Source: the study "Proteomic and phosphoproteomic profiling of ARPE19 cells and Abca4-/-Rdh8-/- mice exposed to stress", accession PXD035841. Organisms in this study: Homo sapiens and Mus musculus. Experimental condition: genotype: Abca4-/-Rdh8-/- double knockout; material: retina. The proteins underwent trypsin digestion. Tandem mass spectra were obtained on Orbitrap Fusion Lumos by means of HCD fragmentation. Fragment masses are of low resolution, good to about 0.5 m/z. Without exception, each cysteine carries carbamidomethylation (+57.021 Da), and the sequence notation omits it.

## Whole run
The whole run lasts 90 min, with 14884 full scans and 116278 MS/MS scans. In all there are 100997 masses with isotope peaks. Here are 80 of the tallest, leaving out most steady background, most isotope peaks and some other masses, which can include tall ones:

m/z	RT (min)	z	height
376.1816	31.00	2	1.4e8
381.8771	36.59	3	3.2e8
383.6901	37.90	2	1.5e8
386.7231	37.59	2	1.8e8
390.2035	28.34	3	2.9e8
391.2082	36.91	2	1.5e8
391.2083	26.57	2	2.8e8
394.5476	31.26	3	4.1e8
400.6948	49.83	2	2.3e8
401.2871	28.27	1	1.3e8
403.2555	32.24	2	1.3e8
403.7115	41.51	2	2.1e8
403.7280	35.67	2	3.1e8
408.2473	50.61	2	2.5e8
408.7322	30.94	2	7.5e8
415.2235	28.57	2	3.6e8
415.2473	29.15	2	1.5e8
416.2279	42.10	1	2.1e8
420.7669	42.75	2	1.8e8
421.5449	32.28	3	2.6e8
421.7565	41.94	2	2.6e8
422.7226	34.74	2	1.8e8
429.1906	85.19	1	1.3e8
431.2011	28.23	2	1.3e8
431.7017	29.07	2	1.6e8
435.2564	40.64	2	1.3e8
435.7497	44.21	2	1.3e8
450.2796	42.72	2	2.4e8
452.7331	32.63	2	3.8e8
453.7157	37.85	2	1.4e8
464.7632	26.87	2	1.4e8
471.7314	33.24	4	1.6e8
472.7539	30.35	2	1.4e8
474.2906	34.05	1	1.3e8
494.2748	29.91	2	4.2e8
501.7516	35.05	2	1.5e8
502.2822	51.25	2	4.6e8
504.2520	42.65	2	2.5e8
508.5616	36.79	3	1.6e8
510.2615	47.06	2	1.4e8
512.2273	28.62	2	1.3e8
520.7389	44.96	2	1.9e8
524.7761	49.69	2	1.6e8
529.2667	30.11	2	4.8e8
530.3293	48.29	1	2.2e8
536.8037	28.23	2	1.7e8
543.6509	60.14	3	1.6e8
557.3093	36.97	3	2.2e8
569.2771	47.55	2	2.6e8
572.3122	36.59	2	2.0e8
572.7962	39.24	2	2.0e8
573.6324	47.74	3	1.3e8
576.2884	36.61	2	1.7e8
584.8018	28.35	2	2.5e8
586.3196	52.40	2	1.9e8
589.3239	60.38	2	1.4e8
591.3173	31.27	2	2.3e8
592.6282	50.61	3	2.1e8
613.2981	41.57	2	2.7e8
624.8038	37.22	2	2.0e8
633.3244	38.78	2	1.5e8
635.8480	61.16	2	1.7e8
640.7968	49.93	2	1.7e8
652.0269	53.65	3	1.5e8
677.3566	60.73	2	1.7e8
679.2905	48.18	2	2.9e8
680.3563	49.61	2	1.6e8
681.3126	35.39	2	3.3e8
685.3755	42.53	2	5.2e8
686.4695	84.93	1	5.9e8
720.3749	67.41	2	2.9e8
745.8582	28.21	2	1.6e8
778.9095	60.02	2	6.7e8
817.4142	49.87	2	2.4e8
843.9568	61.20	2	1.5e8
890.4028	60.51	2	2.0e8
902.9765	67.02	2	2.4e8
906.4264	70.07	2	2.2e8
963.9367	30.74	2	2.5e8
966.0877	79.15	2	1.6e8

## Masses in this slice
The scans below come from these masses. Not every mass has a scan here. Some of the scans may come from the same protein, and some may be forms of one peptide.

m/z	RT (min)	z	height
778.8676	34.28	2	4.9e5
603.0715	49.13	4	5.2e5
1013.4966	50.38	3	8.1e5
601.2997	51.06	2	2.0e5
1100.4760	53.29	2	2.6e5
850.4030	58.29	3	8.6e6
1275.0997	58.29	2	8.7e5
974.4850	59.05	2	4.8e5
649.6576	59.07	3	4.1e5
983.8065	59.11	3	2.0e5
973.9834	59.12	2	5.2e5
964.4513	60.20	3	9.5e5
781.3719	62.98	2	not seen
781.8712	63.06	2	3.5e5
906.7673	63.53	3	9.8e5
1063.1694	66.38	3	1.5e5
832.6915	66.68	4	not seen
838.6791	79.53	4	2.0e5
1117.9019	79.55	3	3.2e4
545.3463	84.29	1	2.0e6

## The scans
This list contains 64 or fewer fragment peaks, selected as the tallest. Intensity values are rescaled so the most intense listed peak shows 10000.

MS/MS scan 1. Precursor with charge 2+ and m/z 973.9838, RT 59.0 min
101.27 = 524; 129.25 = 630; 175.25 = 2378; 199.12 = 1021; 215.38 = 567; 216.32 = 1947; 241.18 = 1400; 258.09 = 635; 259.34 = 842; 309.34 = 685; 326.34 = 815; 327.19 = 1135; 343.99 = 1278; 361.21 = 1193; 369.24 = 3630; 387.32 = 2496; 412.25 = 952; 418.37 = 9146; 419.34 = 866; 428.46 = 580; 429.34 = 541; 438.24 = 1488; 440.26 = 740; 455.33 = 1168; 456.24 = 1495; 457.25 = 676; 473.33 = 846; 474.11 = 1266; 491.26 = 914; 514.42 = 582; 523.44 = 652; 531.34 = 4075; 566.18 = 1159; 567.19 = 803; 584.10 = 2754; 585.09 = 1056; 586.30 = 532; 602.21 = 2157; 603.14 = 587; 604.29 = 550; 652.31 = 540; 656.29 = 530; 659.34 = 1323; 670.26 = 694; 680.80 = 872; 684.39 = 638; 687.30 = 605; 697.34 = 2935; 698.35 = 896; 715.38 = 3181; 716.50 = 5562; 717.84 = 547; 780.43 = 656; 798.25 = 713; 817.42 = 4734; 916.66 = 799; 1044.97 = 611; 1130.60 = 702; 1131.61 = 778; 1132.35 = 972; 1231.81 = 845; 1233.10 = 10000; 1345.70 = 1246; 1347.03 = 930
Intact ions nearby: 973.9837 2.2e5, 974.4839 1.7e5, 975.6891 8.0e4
Annotated peaks: [(175.25, "y1"), (361.21, "y2"), (418.37, "y3"), (531.34, "y4"), (659.34, "y5"), (716.50, "y6"), (817.42, "y7"), (916.66, "y8"), (1131.61, "y10"), (1233.10, "y11"), (1345.70, "y12"), (259.34, "b2"), (387.32, "b3"), (474.11, "b4"), (602.21, "b5"), (715.38, "b6"), (1130.60, "b10"), (1231.81, "b11"), (241.18, "b2-H2O"), (369.24, "b3-H2O"), (456.24, "b4-H2O"), (584.10, "b5-H2O"), (697.34, "b6-H2O"), (798.25, "b7-H2O"), (687.30, "a6"), (419.34, "y3 13C"), (585.09, "b5-H2O 13C"), (603.14, "b5 13C")]
Potential peptides:
1. EEQSQITSQVTGQIGWR [99%]
Protein: AP-2 complex subunit mu (Ap2m1, P84091)

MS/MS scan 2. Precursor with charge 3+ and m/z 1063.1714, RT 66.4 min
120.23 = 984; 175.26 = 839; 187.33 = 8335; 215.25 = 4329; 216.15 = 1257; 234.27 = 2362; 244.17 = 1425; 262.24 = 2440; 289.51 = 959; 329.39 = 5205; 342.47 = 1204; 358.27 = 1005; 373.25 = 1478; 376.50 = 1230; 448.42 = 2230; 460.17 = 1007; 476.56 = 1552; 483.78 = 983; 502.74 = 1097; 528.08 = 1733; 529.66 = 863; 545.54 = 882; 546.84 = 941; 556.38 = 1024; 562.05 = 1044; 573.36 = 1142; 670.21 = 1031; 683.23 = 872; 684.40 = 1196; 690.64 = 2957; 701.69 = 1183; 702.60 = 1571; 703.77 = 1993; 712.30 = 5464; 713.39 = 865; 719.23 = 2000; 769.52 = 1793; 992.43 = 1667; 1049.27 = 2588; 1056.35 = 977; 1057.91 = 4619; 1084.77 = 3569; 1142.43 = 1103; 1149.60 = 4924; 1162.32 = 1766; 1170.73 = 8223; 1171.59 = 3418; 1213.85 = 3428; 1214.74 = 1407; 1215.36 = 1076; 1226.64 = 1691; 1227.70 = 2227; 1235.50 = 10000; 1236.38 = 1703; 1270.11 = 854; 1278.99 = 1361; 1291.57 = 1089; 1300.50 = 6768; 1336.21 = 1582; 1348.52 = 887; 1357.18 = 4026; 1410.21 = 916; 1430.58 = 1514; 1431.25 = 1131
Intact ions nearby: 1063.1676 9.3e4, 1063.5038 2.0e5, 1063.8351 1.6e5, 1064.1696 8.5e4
Annotated peaks: [(175.26, "y1"), (460.17, "y3"), (573.36, "y4"), (562.05, "y9++"), (712.30, "y11++"), (769.52, "y12++"), (1049.27, "y17++"), (1084.77, "y18++"), (1142.43, "y19++"), (1170.73, "y20++"), (1235.50, "y21++"), (1430.58, "y24++"), (215.25, "b2"), (329.39, "b3"), (719.23, "b6"), (556.38, "y4-NH3"), (187.33, "a2"), (120.23, "Imm-F")]
Potential peptides:
1. TLNFNEEGDAEEAMVDNWRPAQPLK[Carbamyl]NR [85%]
Protein: Carbonic anhydrase 2 (Ca2, P00920)

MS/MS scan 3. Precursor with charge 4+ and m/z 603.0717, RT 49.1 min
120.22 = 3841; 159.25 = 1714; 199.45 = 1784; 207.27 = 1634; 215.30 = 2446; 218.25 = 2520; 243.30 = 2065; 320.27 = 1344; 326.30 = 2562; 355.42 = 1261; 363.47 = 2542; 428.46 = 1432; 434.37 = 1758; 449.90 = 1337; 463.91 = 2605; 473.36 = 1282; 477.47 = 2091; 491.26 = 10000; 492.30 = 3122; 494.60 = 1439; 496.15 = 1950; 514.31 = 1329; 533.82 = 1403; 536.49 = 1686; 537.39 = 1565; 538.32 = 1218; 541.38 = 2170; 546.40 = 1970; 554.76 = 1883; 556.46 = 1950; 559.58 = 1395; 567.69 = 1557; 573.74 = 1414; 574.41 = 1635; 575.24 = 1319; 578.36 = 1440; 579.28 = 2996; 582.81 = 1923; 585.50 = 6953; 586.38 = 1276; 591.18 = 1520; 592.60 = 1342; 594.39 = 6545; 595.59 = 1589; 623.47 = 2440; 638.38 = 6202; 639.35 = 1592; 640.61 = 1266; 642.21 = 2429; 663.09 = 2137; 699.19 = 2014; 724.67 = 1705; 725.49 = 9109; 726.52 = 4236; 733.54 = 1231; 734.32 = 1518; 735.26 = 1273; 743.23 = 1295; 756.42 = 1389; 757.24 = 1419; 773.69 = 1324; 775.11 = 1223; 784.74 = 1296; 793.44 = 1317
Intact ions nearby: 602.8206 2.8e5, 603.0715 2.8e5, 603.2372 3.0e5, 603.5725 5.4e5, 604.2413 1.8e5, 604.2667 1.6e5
Annotated peaks: [(434.37, "y4"), (491.26, "y5"), (638.38, "y6"), (725.49, "y7"), (243.30, "b2"), (477.47, "b4"), (536.49, "b9++"), (699.19, "b12++"), (215.30, "a2"), (363.47, "y3 or y7++"), (120.22, "Imm-F"), (492.30, "y5 13C"), (639.35, "y6 13C"), (726.52, "y7 13C")]
Potential peptides:
1. LEPHKPQQIPIDSTVSFGASTR with an M+1 precursor [80%]
Protein: Nuclear inhibitor of protein phosphatase 1 (Ppp1r8, Q8R3G1), if the peptide is right

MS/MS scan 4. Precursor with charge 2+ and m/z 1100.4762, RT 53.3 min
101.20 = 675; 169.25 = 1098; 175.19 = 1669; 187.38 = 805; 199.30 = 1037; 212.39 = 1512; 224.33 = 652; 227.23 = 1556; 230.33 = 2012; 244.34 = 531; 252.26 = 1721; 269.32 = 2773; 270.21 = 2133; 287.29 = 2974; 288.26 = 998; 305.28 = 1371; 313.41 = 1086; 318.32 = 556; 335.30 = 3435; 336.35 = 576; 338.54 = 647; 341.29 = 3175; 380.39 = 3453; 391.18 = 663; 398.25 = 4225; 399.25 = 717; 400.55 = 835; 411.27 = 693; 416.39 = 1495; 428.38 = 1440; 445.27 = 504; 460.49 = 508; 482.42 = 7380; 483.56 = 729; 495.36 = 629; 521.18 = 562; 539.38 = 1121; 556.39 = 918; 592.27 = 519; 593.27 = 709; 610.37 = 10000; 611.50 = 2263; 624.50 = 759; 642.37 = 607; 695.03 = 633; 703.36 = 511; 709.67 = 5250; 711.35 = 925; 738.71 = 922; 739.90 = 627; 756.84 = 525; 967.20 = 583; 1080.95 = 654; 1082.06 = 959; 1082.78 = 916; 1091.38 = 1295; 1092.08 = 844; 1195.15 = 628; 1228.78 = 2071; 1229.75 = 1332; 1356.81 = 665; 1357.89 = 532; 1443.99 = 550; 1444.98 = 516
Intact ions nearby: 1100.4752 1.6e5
Annotated peaks: [(175.19, "y1"), (335.30, "y2"), (482.42, "y3"), (610.37, "y4"), (709.67, "y5"), (1228.78, "y9"), (1356.81, "y10"), (1443.99, "y11"), (187.38, "b2"), (416.39, "b4"), (642.37, "b6"), (318.32, "y2-NH3"), (169.25, "b2-H2O"), (398.25, "b4-H2O"), (495.36, "b5-H2O"), (624.50, "b6-H2O"), (1091.38, "parent-H2O++"), (483.56, "y3 13C"), (611.50, "y4 13C"), (1229.75, "y9 13C"), (1357.89, "y10 13C"), (1444.98, "y11 13C")]
Potential peptides:
1. EGTQPENSQFDQEVQFCR with an M+1 precursor [90%]
2. EGTQPENSQFDQ[Deamidated]EVQFCR [5%]
A deamidated peptide is hard to tell from a heavier isotope of the unmodified one.
Protein: Anoctamin-2 (Ano2, Q8CFW1)

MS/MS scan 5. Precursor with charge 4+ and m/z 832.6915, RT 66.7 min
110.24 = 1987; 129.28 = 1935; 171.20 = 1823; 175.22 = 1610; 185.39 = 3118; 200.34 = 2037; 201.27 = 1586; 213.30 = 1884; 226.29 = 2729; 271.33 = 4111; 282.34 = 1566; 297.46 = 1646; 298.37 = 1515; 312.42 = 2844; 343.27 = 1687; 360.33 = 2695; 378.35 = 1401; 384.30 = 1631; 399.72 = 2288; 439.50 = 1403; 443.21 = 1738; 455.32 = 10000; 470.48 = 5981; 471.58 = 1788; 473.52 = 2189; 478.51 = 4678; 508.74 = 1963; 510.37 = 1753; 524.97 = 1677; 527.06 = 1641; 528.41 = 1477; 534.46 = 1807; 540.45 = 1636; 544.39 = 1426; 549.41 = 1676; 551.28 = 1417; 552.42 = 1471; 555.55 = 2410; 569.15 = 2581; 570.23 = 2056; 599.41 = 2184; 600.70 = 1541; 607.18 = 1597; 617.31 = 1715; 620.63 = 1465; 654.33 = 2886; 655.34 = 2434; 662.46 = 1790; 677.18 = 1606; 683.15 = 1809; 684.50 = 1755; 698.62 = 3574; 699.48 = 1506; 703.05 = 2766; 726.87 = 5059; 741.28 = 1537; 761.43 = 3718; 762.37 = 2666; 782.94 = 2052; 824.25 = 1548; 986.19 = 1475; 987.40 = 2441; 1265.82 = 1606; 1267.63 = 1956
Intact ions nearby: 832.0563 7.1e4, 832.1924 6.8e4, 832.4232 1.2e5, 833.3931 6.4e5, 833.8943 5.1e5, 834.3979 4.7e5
Annotated peaks: no ion series assigned
Potential peptides: no confident match

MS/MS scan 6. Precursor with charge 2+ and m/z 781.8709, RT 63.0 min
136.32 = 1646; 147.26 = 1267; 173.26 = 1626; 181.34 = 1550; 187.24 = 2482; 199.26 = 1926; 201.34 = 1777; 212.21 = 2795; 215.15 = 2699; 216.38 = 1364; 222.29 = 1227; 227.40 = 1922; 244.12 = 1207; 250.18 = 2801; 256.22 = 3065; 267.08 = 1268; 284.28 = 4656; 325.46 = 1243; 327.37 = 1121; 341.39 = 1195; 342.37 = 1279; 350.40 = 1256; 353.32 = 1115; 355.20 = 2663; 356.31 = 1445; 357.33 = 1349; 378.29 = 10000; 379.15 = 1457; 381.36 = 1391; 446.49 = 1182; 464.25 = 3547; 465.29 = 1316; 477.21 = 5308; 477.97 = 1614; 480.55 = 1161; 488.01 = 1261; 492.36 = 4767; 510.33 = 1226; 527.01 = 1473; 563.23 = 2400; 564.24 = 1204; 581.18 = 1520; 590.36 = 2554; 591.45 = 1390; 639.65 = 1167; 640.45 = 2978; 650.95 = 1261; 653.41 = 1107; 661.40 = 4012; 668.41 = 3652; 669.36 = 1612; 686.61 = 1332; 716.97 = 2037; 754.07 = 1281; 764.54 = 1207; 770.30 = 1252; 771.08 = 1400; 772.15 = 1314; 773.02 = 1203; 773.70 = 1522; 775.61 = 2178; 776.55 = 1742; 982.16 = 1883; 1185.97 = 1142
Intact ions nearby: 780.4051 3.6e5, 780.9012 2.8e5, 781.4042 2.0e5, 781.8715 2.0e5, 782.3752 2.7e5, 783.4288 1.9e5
Annotated peaks: [(147.26, "y1"), (381.36, "y3"), (770.30, "y6"), (527.01, "y9++"), (668.41, "y11++"), (716.97, "y12++"), (581.18, "b5"), (492.36, "b4-H2O"), (563.23, "b5-H2O"), (199.26, "a2"), (510.33, "y4 or b4"), (136.32, "Imm-Y"), (564.24, "b5-H2O 13C")]
Potential peptides:
1. EPPWAPNPYEFSK with an M+1 precursor [98%]
Protein: Anoctamin-2 (Ano2, Q8CFW1)

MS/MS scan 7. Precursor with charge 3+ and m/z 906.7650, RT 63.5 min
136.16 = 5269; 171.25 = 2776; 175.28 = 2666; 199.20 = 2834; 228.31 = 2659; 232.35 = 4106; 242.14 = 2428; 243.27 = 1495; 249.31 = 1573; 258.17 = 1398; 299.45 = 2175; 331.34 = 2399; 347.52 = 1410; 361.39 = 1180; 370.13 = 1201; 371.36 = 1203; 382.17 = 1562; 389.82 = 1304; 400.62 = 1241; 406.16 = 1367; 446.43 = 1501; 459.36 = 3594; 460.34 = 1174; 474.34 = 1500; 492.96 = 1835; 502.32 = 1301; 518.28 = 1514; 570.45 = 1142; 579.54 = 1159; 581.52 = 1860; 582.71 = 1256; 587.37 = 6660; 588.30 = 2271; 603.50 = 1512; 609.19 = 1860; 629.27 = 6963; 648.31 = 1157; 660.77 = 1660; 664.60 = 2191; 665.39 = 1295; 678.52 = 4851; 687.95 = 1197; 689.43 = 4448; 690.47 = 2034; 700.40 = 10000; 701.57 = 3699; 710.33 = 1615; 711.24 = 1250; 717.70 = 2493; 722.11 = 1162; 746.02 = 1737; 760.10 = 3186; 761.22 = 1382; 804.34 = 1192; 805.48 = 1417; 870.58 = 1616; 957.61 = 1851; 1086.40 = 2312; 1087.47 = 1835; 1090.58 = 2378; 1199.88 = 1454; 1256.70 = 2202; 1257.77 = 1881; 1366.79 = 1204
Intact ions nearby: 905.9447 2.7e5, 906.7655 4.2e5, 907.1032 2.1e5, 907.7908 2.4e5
Annotated peaks: [(175.28, "y1"), (232.35, "y2"), (331.34, "y3"), (459.36, "y4"), (587.37, "y5"), (700.40, "y6"), (870.58, "y8"), (1199.88, "y11"), (199.20, "b2"), (805.48, "b7"), (629.27, "b11++"), (678.52, "b12++"), (760.10, "b13++"), (570.45, "y5-NH3"), (171.25, "a2"), (957.61, "y9 or y17++"), (136.16, "Imm-Y"), (460.34, "y4 13C"), (588.30, "y5 13C"), (701.57, "y6 13C")]
Potential peptides:
1. VVN[Deamidated]DDCTHEADVYIESGIIQQVGR [45%]
2. VVNDDCTHEADVYIESGIIQQVGR with an M+1 precursor [40%]
A deamidated peptide is hard to tell from a heavier isotope of the unmodified one.
Protein: Dihydropyrimidinase-related protein 5 (Dpysl5, Q9EQF6)

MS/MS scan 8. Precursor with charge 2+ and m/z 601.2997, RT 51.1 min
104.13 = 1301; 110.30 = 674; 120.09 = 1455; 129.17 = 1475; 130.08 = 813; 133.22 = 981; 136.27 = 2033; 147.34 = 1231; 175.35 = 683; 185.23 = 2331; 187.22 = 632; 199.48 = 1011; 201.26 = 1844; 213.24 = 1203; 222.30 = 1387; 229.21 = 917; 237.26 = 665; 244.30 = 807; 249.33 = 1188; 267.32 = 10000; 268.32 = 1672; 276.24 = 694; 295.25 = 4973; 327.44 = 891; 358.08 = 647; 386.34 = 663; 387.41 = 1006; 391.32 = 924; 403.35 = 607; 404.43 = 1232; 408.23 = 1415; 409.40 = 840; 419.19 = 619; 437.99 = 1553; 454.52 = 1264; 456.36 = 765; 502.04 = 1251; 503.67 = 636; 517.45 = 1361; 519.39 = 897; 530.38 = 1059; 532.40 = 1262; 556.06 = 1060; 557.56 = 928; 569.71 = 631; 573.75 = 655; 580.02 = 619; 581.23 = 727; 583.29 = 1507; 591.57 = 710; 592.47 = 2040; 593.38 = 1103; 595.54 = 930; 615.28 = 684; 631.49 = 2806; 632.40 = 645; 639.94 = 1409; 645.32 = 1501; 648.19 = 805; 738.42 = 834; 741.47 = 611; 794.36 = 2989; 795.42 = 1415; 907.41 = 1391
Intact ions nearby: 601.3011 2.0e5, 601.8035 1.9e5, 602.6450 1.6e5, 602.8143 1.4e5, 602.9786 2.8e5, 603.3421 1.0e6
Annotated peaks: [(147.34, "y1"), (276.24, "y2"), (404.43, "y3"), (517.45, "y4"), (631.49, "y5"), (794.36, "y6"), (907.41, "y7"), (454.52, "y7++"), (295.25, "b2"), (408.23, "b3"), (129.17, "y1-H2O"), (386.34, "y3-H2O"), (267.32, "a2"), (592.47, "parent-H2O++"), (136.27, "Imm-Y"), (632.40, "y5 13C"), (795.42, "y6 13C")]
Potential peptides:
1. MYLYNIQEK [99%]
Protein: Anoctamin-2 (Ano2, Q8CFW1)

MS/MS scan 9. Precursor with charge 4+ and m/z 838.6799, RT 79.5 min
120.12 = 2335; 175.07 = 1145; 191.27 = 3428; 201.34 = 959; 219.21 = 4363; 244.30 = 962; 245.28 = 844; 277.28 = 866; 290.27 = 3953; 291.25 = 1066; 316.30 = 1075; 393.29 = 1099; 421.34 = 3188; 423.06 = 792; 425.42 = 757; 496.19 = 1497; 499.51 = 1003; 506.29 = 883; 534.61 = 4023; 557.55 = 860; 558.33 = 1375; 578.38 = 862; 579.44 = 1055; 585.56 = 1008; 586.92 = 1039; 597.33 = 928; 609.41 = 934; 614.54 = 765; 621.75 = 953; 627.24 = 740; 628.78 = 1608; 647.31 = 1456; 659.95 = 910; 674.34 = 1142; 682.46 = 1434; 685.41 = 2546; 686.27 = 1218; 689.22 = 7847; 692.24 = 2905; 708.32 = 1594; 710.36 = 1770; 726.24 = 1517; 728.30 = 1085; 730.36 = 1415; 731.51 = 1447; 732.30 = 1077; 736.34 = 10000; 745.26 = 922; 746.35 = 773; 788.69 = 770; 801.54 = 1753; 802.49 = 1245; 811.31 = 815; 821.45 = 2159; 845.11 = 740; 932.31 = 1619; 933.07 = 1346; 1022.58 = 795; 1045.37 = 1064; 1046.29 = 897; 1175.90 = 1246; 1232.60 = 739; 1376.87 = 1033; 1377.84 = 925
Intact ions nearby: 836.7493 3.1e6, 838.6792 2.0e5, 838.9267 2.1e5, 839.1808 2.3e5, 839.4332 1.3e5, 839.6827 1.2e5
Annotated peaks: [(175.07, "y1"), (585.56, "y5"), (682.46, "y6"), (736.34, "y14++"), (801.54, "y15++"), (845.11, "y16++"), (932.31, "y18++"), (219.21, "b2"), (290.27, "b3"), (421.34, "b4"), (647.31, "b6"), (1376.87, "b12"), (689.22, "b12++"), (1022.58, "b29+++"), (201.34, "b2-H2O"), (191.27, "a2"), (393.29, "a4"), (534.61, "y10++ or b5"), (120.12, "Imm-F"), (1377.84, "b12 13C")]
Potential peptides:
1. AFAMIIDKLEEDISSSMTNSTAASRPPVTLR [99%]
Protein: Poly(rC)-binding protein 2 (Pcbp2, Q61990)

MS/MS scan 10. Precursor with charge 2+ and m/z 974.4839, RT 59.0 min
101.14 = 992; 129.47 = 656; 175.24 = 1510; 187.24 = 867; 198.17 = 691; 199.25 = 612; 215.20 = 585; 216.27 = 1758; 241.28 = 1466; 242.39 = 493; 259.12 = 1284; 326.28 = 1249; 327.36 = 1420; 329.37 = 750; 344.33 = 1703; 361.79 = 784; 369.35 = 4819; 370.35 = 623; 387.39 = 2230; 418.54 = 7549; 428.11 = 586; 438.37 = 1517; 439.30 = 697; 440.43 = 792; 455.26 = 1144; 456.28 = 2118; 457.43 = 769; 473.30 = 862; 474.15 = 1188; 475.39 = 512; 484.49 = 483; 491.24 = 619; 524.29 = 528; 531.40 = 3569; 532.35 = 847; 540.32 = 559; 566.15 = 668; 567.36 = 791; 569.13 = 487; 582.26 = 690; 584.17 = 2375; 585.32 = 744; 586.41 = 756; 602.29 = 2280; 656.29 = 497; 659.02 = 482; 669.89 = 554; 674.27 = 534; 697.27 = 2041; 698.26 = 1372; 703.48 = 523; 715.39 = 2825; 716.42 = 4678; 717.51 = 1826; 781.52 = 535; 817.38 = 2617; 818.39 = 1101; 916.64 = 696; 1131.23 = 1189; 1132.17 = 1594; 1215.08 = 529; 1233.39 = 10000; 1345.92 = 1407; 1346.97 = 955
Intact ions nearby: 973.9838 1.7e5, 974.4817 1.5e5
Annotated peaks: [(175.24, "y1"), (418.54, "y3"), (531.40, "y4"), (716.42, "y6"), (817.38, "y7"), (916.64, "y8"), (1345.92, "y12"), (259.12, "b2"), (387.39, "b3"), (474.15, "b4"), (602.29, "b5"), (715.39, "b6"), (344.33, "y2-NH3"), (241.28, "b2-H2O"), (369.35, "b3-H2O"), (456.28, "b4-H2O"), (584.17, "b5-H2O"), (697.27, "b6-H2O"), (457.43, "b4-H2O 13C"), (532.35, "y4 13C"), (717.51, "y6 13C"), (818.39, "y7 13C"), (1346.97, "y12 13C")]
Potential peptides:
1. EEQSQITSQVTGQIGWR with an M+1 precursor [65%]
2. EEQSQITSQ[Deamidated]VTGQIGWR [20%]
A deamidated peptide is hard to tell from a heavier isotope of the unmodified one.
Protein: AP-2 complex subunit mu (Ap2m1, P84091)

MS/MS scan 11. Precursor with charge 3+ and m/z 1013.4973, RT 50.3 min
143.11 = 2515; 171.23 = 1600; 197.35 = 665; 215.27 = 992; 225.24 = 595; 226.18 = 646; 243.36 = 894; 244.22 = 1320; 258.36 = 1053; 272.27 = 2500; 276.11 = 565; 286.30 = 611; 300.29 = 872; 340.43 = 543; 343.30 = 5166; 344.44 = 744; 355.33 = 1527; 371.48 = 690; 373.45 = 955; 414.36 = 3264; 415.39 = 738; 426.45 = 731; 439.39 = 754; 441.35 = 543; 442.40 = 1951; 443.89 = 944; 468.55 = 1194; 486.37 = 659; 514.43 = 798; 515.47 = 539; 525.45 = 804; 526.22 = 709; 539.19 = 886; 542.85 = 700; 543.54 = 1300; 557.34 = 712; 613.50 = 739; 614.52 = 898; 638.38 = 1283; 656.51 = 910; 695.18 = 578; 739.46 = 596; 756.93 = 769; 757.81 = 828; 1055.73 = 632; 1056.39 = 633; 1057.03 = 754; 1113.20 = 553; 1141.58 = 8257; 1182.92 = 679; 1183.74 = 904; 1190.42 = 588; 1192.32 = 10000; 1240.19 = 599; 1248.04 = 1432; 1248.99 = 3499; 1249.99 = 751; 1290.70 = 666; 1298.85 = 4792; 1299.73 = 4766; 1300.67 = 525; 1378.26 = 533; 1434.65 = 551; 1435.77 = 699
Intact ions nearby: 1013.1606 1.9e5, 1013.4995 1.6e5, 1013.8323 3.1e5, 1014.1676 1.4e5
Annotated peaks: [(439.39, "y3"), (613.50, "y5"), (1113.20, "y21++"), (1141.58, "y22++"), (1192.32, "y23++"), (1248.99, "y24++"), (1298.85, "y25++"), (171.23, "b2"), (286.30, "b3"), (343.30, "b4"), (442.40, "b5"), (543.54, "b6"), (272.27, "b6++"), (656.51, "b7"), (525.45, "b6-H2O"), (638.38, "b7-H2O"), (739.46, "b8-H2O"), (414.36, "a5"), (258.36, "a3 or y2-H2O")]
Potential peptides:
1. AVDGVTLTGIN[Deamidated]QTGDQSGQNKPGSVSSYEK [25%]
2. AVDGVTLTGINQTGDQSGQN[Deamidated]KPGSVSSYEK [20%]
3. AVDGVTLTGINQ[Deamidated]TGDQSGQNKPGSVSSYEK [15%]
4. AVDGVTLTGINQTGDQSGQ[Deamidated]NKPGSVSSYEK [10%]
The fragments leave the site open.
Protein: a variant or close relative of Protein kinase C and casein kinase substrate in neurons protein 2 (Pacsin2, Q9WVE8), if the peptide is right

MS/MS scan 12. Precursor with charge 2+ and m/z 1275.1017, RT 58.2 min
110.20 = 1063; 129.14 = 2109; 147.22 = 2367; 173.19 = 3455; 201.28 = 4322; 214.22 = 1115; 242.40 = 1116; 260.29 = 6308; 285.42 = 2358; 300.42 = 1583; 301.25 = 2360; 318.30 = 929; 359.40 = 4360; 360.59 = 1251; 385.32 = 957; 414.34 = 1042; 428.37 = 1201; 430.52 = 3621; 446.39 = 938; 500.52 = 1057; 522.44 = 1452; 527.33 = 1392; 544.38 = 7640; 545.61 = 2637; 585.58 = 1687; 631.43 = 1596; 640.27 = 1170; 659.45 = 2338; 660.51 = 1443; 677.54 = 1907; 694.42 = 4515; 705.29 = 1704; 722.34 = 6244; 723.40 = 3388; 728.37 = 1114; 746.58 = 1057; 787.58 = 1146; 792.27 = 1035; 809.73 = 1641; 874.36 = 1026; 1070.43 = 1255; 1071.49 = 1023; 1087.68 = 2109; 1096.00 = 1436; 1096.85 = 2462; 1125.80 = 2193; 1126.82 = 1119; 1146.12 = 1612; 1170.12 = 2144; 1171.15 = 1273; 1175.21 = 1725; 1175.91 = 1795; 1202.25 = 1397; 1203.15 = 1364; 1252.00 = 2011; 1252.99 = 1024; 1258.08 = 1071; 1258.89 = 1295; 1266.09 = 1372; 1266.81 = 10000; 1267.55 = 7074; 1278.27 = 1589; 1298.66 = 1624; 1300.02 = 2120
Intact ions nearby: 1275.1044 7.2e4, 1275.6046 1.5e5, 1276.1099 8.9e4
Annotated peaks: [(147.22, "y1"), (260.29, "y2"), (359.40, "y3"), (430.52, "y4"), (544.38, "y5"), (659.45, "y6"), (787.58, "y7"), (874.36, "y8"), (1125.80, "y20++"), (1175.21, "y21++"), (201.28, "b2"), (300.42, "b3"), (414.34, "b4"), (722.34, "b7"), (809.73, "b8"), (1070.43, "b10"), (1298.66, "b12"), (129.14, "y1-H2O"), (242.40, "y2-H2O"), (527.33, "y5-NH3"), (705.29, "b7-NH3"), (173.19, "a2"), (500.52, "a5"), (694.42, "a7"), (585.58, "b6 or b11++"), (1266.09, "parent-H2O++"), (110.20, "Imm-H"), (360.59, "y3 13C"), (723.40, "b7 13C"), (1071.49, "b10 13C")]
Potential peptides:
1. SIVNNGHSFNVEFDDSQDNAVLK [99%]
Protein: Carbonic anhydrase 2 (Ca2, P00920)

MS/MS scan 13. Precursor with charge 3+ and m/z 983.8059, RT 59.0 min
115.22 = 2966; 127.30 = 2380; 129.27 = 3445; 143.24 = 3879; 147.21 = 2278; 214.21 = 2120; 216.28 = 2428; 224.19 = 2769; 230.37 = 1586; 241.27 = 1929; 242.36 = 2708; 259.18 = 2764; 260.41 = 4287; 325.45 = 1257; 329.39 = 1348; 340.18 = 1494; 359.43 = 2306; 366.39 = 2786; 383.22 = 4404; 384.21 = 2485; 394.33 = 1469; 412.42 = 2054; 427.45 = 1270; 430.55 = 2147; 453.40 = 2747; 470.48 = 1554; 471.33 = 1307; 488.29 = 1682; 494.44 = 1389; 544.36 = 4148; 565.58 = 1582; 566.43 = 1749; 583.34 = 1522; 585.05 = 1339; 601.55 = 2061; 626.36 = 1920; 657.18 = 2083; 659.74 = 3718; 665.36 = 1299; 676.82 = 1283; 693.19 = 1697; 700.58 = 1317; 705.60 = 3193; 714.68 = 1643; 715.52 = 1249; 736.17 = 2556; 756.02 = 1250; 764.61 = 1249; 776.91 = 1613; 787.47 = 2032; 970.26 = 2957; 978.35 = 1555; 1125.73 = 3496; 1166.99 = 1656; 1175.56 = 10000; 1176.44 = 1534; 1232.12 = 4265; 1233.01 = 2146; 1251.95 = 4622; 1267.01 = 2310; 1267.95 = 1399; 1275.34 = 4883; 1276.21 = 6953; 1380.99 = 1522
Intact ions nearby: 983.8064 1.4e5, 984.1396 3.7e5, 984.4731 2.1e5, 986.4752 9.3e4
Relative to scan 12, the neutral mass is about 400.21 Da heavier. Recurring here: scan 12's y1, y2, y3, y4, y5, y6, y7 and y20++. Moved by the same mass: scan 12's b2 to 601.55 (b6 here), b3 to 700.58 (b7 here).
Annotated peaks: [(147.21, "y1"), (260.41, "y2"), (359.43, "y3"), (430.55, "y4"), (544.36, "y5"), (659.74, "y6"), (787.47, "y7"), (1251.95, "y11"), (1380.99, "y12"), (1125.73, "y20++"), (1275.34, "y23++"), (143.24, "b2"), (230.37, "b3"), (488.29, "b5"), (601.55, "b6"), (700.58, "b7"), (736.17, "b14++"), (129.27, "y1-H2O"), (242.36, "y2-H2O"), (412.42, "y4-H2O"), (470.48, "b5-H2O"), (115.22, "a2")]
Potential peptides:
1. AASK[Carbamyl]SIVNNGHSFNVEFDDSQDNAVLK [90%]
Protein: Carbonic anhydrase 2 (Ca2, P00920)

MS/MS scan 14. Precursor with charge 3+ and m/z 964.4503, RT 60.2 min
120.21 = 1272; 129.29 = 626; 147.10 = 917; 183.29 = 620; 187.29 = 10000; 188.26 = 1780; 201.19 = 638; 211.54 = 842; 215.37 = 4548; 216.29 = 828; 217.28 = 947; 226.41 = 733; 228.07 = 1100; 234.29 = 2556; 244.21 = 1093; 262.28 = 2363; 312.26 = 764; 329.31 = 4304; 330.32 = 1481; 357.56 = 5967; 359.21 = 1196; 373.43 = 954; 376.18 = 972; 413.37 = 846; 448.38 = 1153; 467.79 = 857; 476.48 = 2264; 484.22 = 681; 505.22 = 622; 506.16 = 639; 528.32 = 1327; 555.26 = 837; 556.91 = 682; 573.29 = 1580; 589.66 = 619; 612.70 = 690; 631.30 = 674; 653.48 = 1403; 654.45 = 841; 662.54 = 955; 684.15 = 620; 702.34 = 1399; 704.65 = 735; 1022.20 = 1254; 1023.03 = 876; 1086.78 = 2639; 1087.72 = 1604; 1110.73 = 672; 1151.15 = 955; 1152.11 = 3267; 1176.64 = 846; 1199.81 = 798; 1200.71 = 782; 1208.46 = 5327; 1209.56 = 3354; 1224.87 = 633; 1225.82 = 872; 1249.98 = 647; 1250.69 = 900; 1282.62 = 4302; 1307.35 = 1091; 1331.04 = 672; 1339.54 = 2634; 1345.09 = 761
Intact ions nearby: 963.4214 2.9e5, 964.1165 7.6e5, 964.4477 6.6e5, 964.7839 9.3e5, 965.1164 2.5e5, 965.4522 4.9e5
Annotated peaks: [(147.10, "y1"), (357.56, "y3"), (653.48, "y6"), (1224.87, "y10"), (662.54, "y11++"), (1022.20, "y18++"), (1086.78, "y19++"), (1151.15, "y20++"), (1208.46, "y21++"), (215.37, "b2"), (329.31, "b3"), (476.48, "b4"), (129.29, "y1-H2O"), (312.26, "b3-NH3"), (1110.73, "b19-H2O++"), (1307.35, "b23-H2O++"), (187.29, "a2"), (448.38, "a4"), (120.21, "Imm-F")]
Potential peptides:
1. TLNFNEEGDAEEAM[Oxidation]VDNWRPAQPLK with an M+1 precursor [75%]
2. TLNFN[Deamidated]EEGDAEEAM[Oxidation]VDNWRPAQPLK [10%]
Protein: Carbonic anhydrase 2 (Ca2, P00920)

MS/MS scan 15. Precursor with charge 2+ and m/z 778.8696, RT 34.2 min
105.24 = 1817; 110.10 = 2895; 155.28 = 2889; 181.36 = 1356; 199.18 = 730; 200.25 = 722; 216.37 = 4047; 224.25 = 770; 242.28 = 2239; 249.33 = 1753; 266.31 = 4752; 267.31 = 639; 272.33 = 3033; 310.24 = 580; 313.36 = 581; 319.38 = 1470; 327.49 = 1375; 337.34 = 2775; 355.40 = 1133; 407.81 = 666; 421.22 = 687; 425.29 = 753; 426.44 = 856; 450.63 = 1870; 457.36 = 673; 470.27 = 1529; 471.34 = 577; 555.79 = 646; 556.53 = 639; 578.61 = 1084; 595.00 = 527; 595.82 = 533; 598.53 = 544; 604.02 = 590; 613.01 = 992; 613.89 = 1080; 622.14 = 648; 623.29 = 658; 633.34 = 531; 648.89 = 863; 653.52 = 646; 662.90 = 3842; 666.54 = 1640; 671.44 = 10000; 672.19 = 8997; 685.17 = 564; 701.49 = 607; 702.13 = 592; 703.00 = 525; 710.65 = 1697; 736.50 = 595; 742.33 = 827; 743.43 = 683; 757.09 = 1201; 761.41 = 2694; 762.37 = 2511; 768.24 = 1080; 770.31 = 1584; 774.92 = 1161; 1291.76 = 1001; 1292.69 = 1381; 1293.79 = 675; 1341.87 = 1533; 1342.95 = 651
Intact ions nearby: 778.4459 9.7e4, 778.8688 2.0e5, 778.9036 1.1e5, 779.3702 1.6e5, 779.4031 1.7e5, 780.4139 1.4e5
Annotated peaks: [(470.27, "y4"), (598.53, "y5"), (742.33, "y7"), (1341.87, "y14"), (671.44, "y14++"), (216.37, "b2"), (313.36, "b3"), (457.36, "b5"), (613.01, "b13++"), (199.18, "b2-NH3"), (710.65, "b8-H2O"), (770.31, "parent-H2O++"), (110.10, "Imm-H"), (471.34, "y4 13C"), (1342.95, "y14 13C")]
Potential peptides:
1. SQPGSIASSGSQHTNV [99%]
Protein: Anoctamin-2 (Ano2, Q8CFW1)

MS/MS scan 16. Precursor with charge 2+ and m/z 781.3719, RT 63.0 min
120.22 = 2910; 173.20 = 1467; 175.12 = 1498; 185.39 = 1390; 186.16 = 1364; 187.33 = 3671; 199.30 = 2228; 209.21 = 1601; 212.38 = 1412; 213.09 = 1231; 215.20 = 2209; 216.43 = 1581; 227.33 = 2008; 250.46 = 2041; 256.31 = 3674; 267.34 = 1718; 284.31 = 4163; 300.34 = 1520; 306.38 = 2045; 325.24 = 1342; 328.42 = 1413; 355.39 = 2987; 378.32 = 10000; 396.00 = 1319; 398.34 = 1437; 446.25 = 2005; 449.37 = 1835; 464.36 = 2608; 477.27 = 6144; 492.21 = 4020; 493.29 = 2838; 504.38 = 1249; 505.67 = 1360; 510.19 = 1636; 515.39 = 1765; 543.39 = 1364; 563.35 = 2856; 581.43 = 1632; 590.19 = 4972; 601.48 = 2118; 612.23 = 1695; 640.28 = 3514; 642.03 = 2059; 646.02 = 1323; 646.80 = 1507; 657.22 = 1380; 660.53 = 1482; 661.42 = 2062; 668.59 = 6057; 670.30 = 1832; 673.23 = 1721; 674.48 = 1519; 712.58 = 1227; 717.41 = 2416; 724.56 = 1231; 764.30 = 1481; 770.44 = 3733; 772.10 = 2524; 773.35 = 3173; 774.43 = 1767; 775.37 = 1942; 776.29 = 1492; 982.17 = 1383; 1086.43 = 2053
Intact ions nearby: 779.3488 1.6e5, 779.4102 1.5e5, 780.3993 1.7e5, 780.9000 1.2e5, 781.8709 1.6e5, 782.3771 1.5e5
Annotated peaks: [(673.23, "y5"), (770.44, "y6"), (668.59, "y11++"), (227.33, "b2"), (581.43, "b5"), (209.21, "b2-H2O"), (492.21, "b4-H2O"), (563.35, "b5-H2O"), (775.37, "b7-NH3"), (199.30, "a2"), (510.19, "b4 or y4"), (773.35, "parent-NH3++"), (120.22, "Imm-F")]
Potential peptides:
1. EPPWAPNPYEFSK [90%]
Protein: Anoctamin-2 (Ano2, Q8CFW1)

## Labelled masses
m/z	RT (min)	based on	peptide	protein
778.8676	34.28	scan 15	SQPGSIASSGSQHTNV	Ano2
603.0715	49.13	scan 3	LEPHKPQQIPIDSTVSFGASTR with an M+1 precursor (uncertain)	Ppp1r8, if the peptide is right
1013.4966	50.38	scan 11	AVDGVTLTGIN[Deamidated]QTGDQSGQNKPGSVSSYEK (only a guess)	a variant or close relative of Pacsin2, if the peptide is right
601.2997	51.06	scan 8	MYLYNIQEK	Ano2
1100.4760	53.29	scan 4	EGTQPENSQFDQEVQFCR with an M+1 precursor	Ano2
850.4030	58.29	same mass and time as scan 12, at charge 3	SIVNNGHSFNVEFDDSQDNAVLK	Ca2
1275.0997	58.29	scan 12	SIVNNGHSFNVEFDDSQDNAVLK	Ca2
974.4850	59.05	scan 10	EEQSQITSQVTGQIGWR with an M+1 precursor (uncertain)	Ap2m1
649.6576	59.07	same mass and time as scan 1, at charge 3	EEQSQITSQVTGQIGWR	Ap2m1
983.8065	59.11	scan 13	AASK[Carbamyl]SIVNNGHSFNVEFDDSQDNAVLK	Ca2
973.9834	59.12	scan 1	EEQSQITSQVTGQIGWR	Ap2m1
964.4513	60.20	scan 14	TLNFNEEGDAEEAM[Oxidation]VDNWRPAQPLK with an M+1 precursor (modification uncertain)	Ca2
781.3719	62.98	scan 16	EPPWAPNPYEFSK	Ano2
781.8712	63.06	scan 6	EPPWAPNPYEFSK with an M+1 precursor	Ano2
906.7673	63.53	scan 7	VVN[Deamidated]DDCTHEADVYIESGIIQQVGR (uncertain)	Dpysl5
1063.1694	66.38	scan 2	TLNFNEEGDAEEAMVDNWRPAQPLK[Carbamyl]NR	Ca2
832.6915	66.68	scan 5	unknown	-
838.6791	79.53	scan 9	AFAMIIDKLEEDISSSMTNSTAASRPPVTLR	Pcbp2
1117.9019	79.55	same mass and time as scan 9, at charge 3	AFAMIIDKLEEDISSSMTNSTAASRPPVTLR	Pcbp2
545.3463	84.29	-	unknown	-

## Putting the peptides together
- Scans 2, 12, 13 and 14: 4 peptides of Carbonic anhydrase 2 (Ca2, P00920). These scans cover residues 54-80 and 227-253 of its 260 residues.
- Scans 4, 6, 8, 15 and 16: 4 peptides of Anoctamin-2 (Ano2, Q8CFW1). These scans cover residues 260-268, 860-877, 883-895 and 987-1002 of its 1002 residues.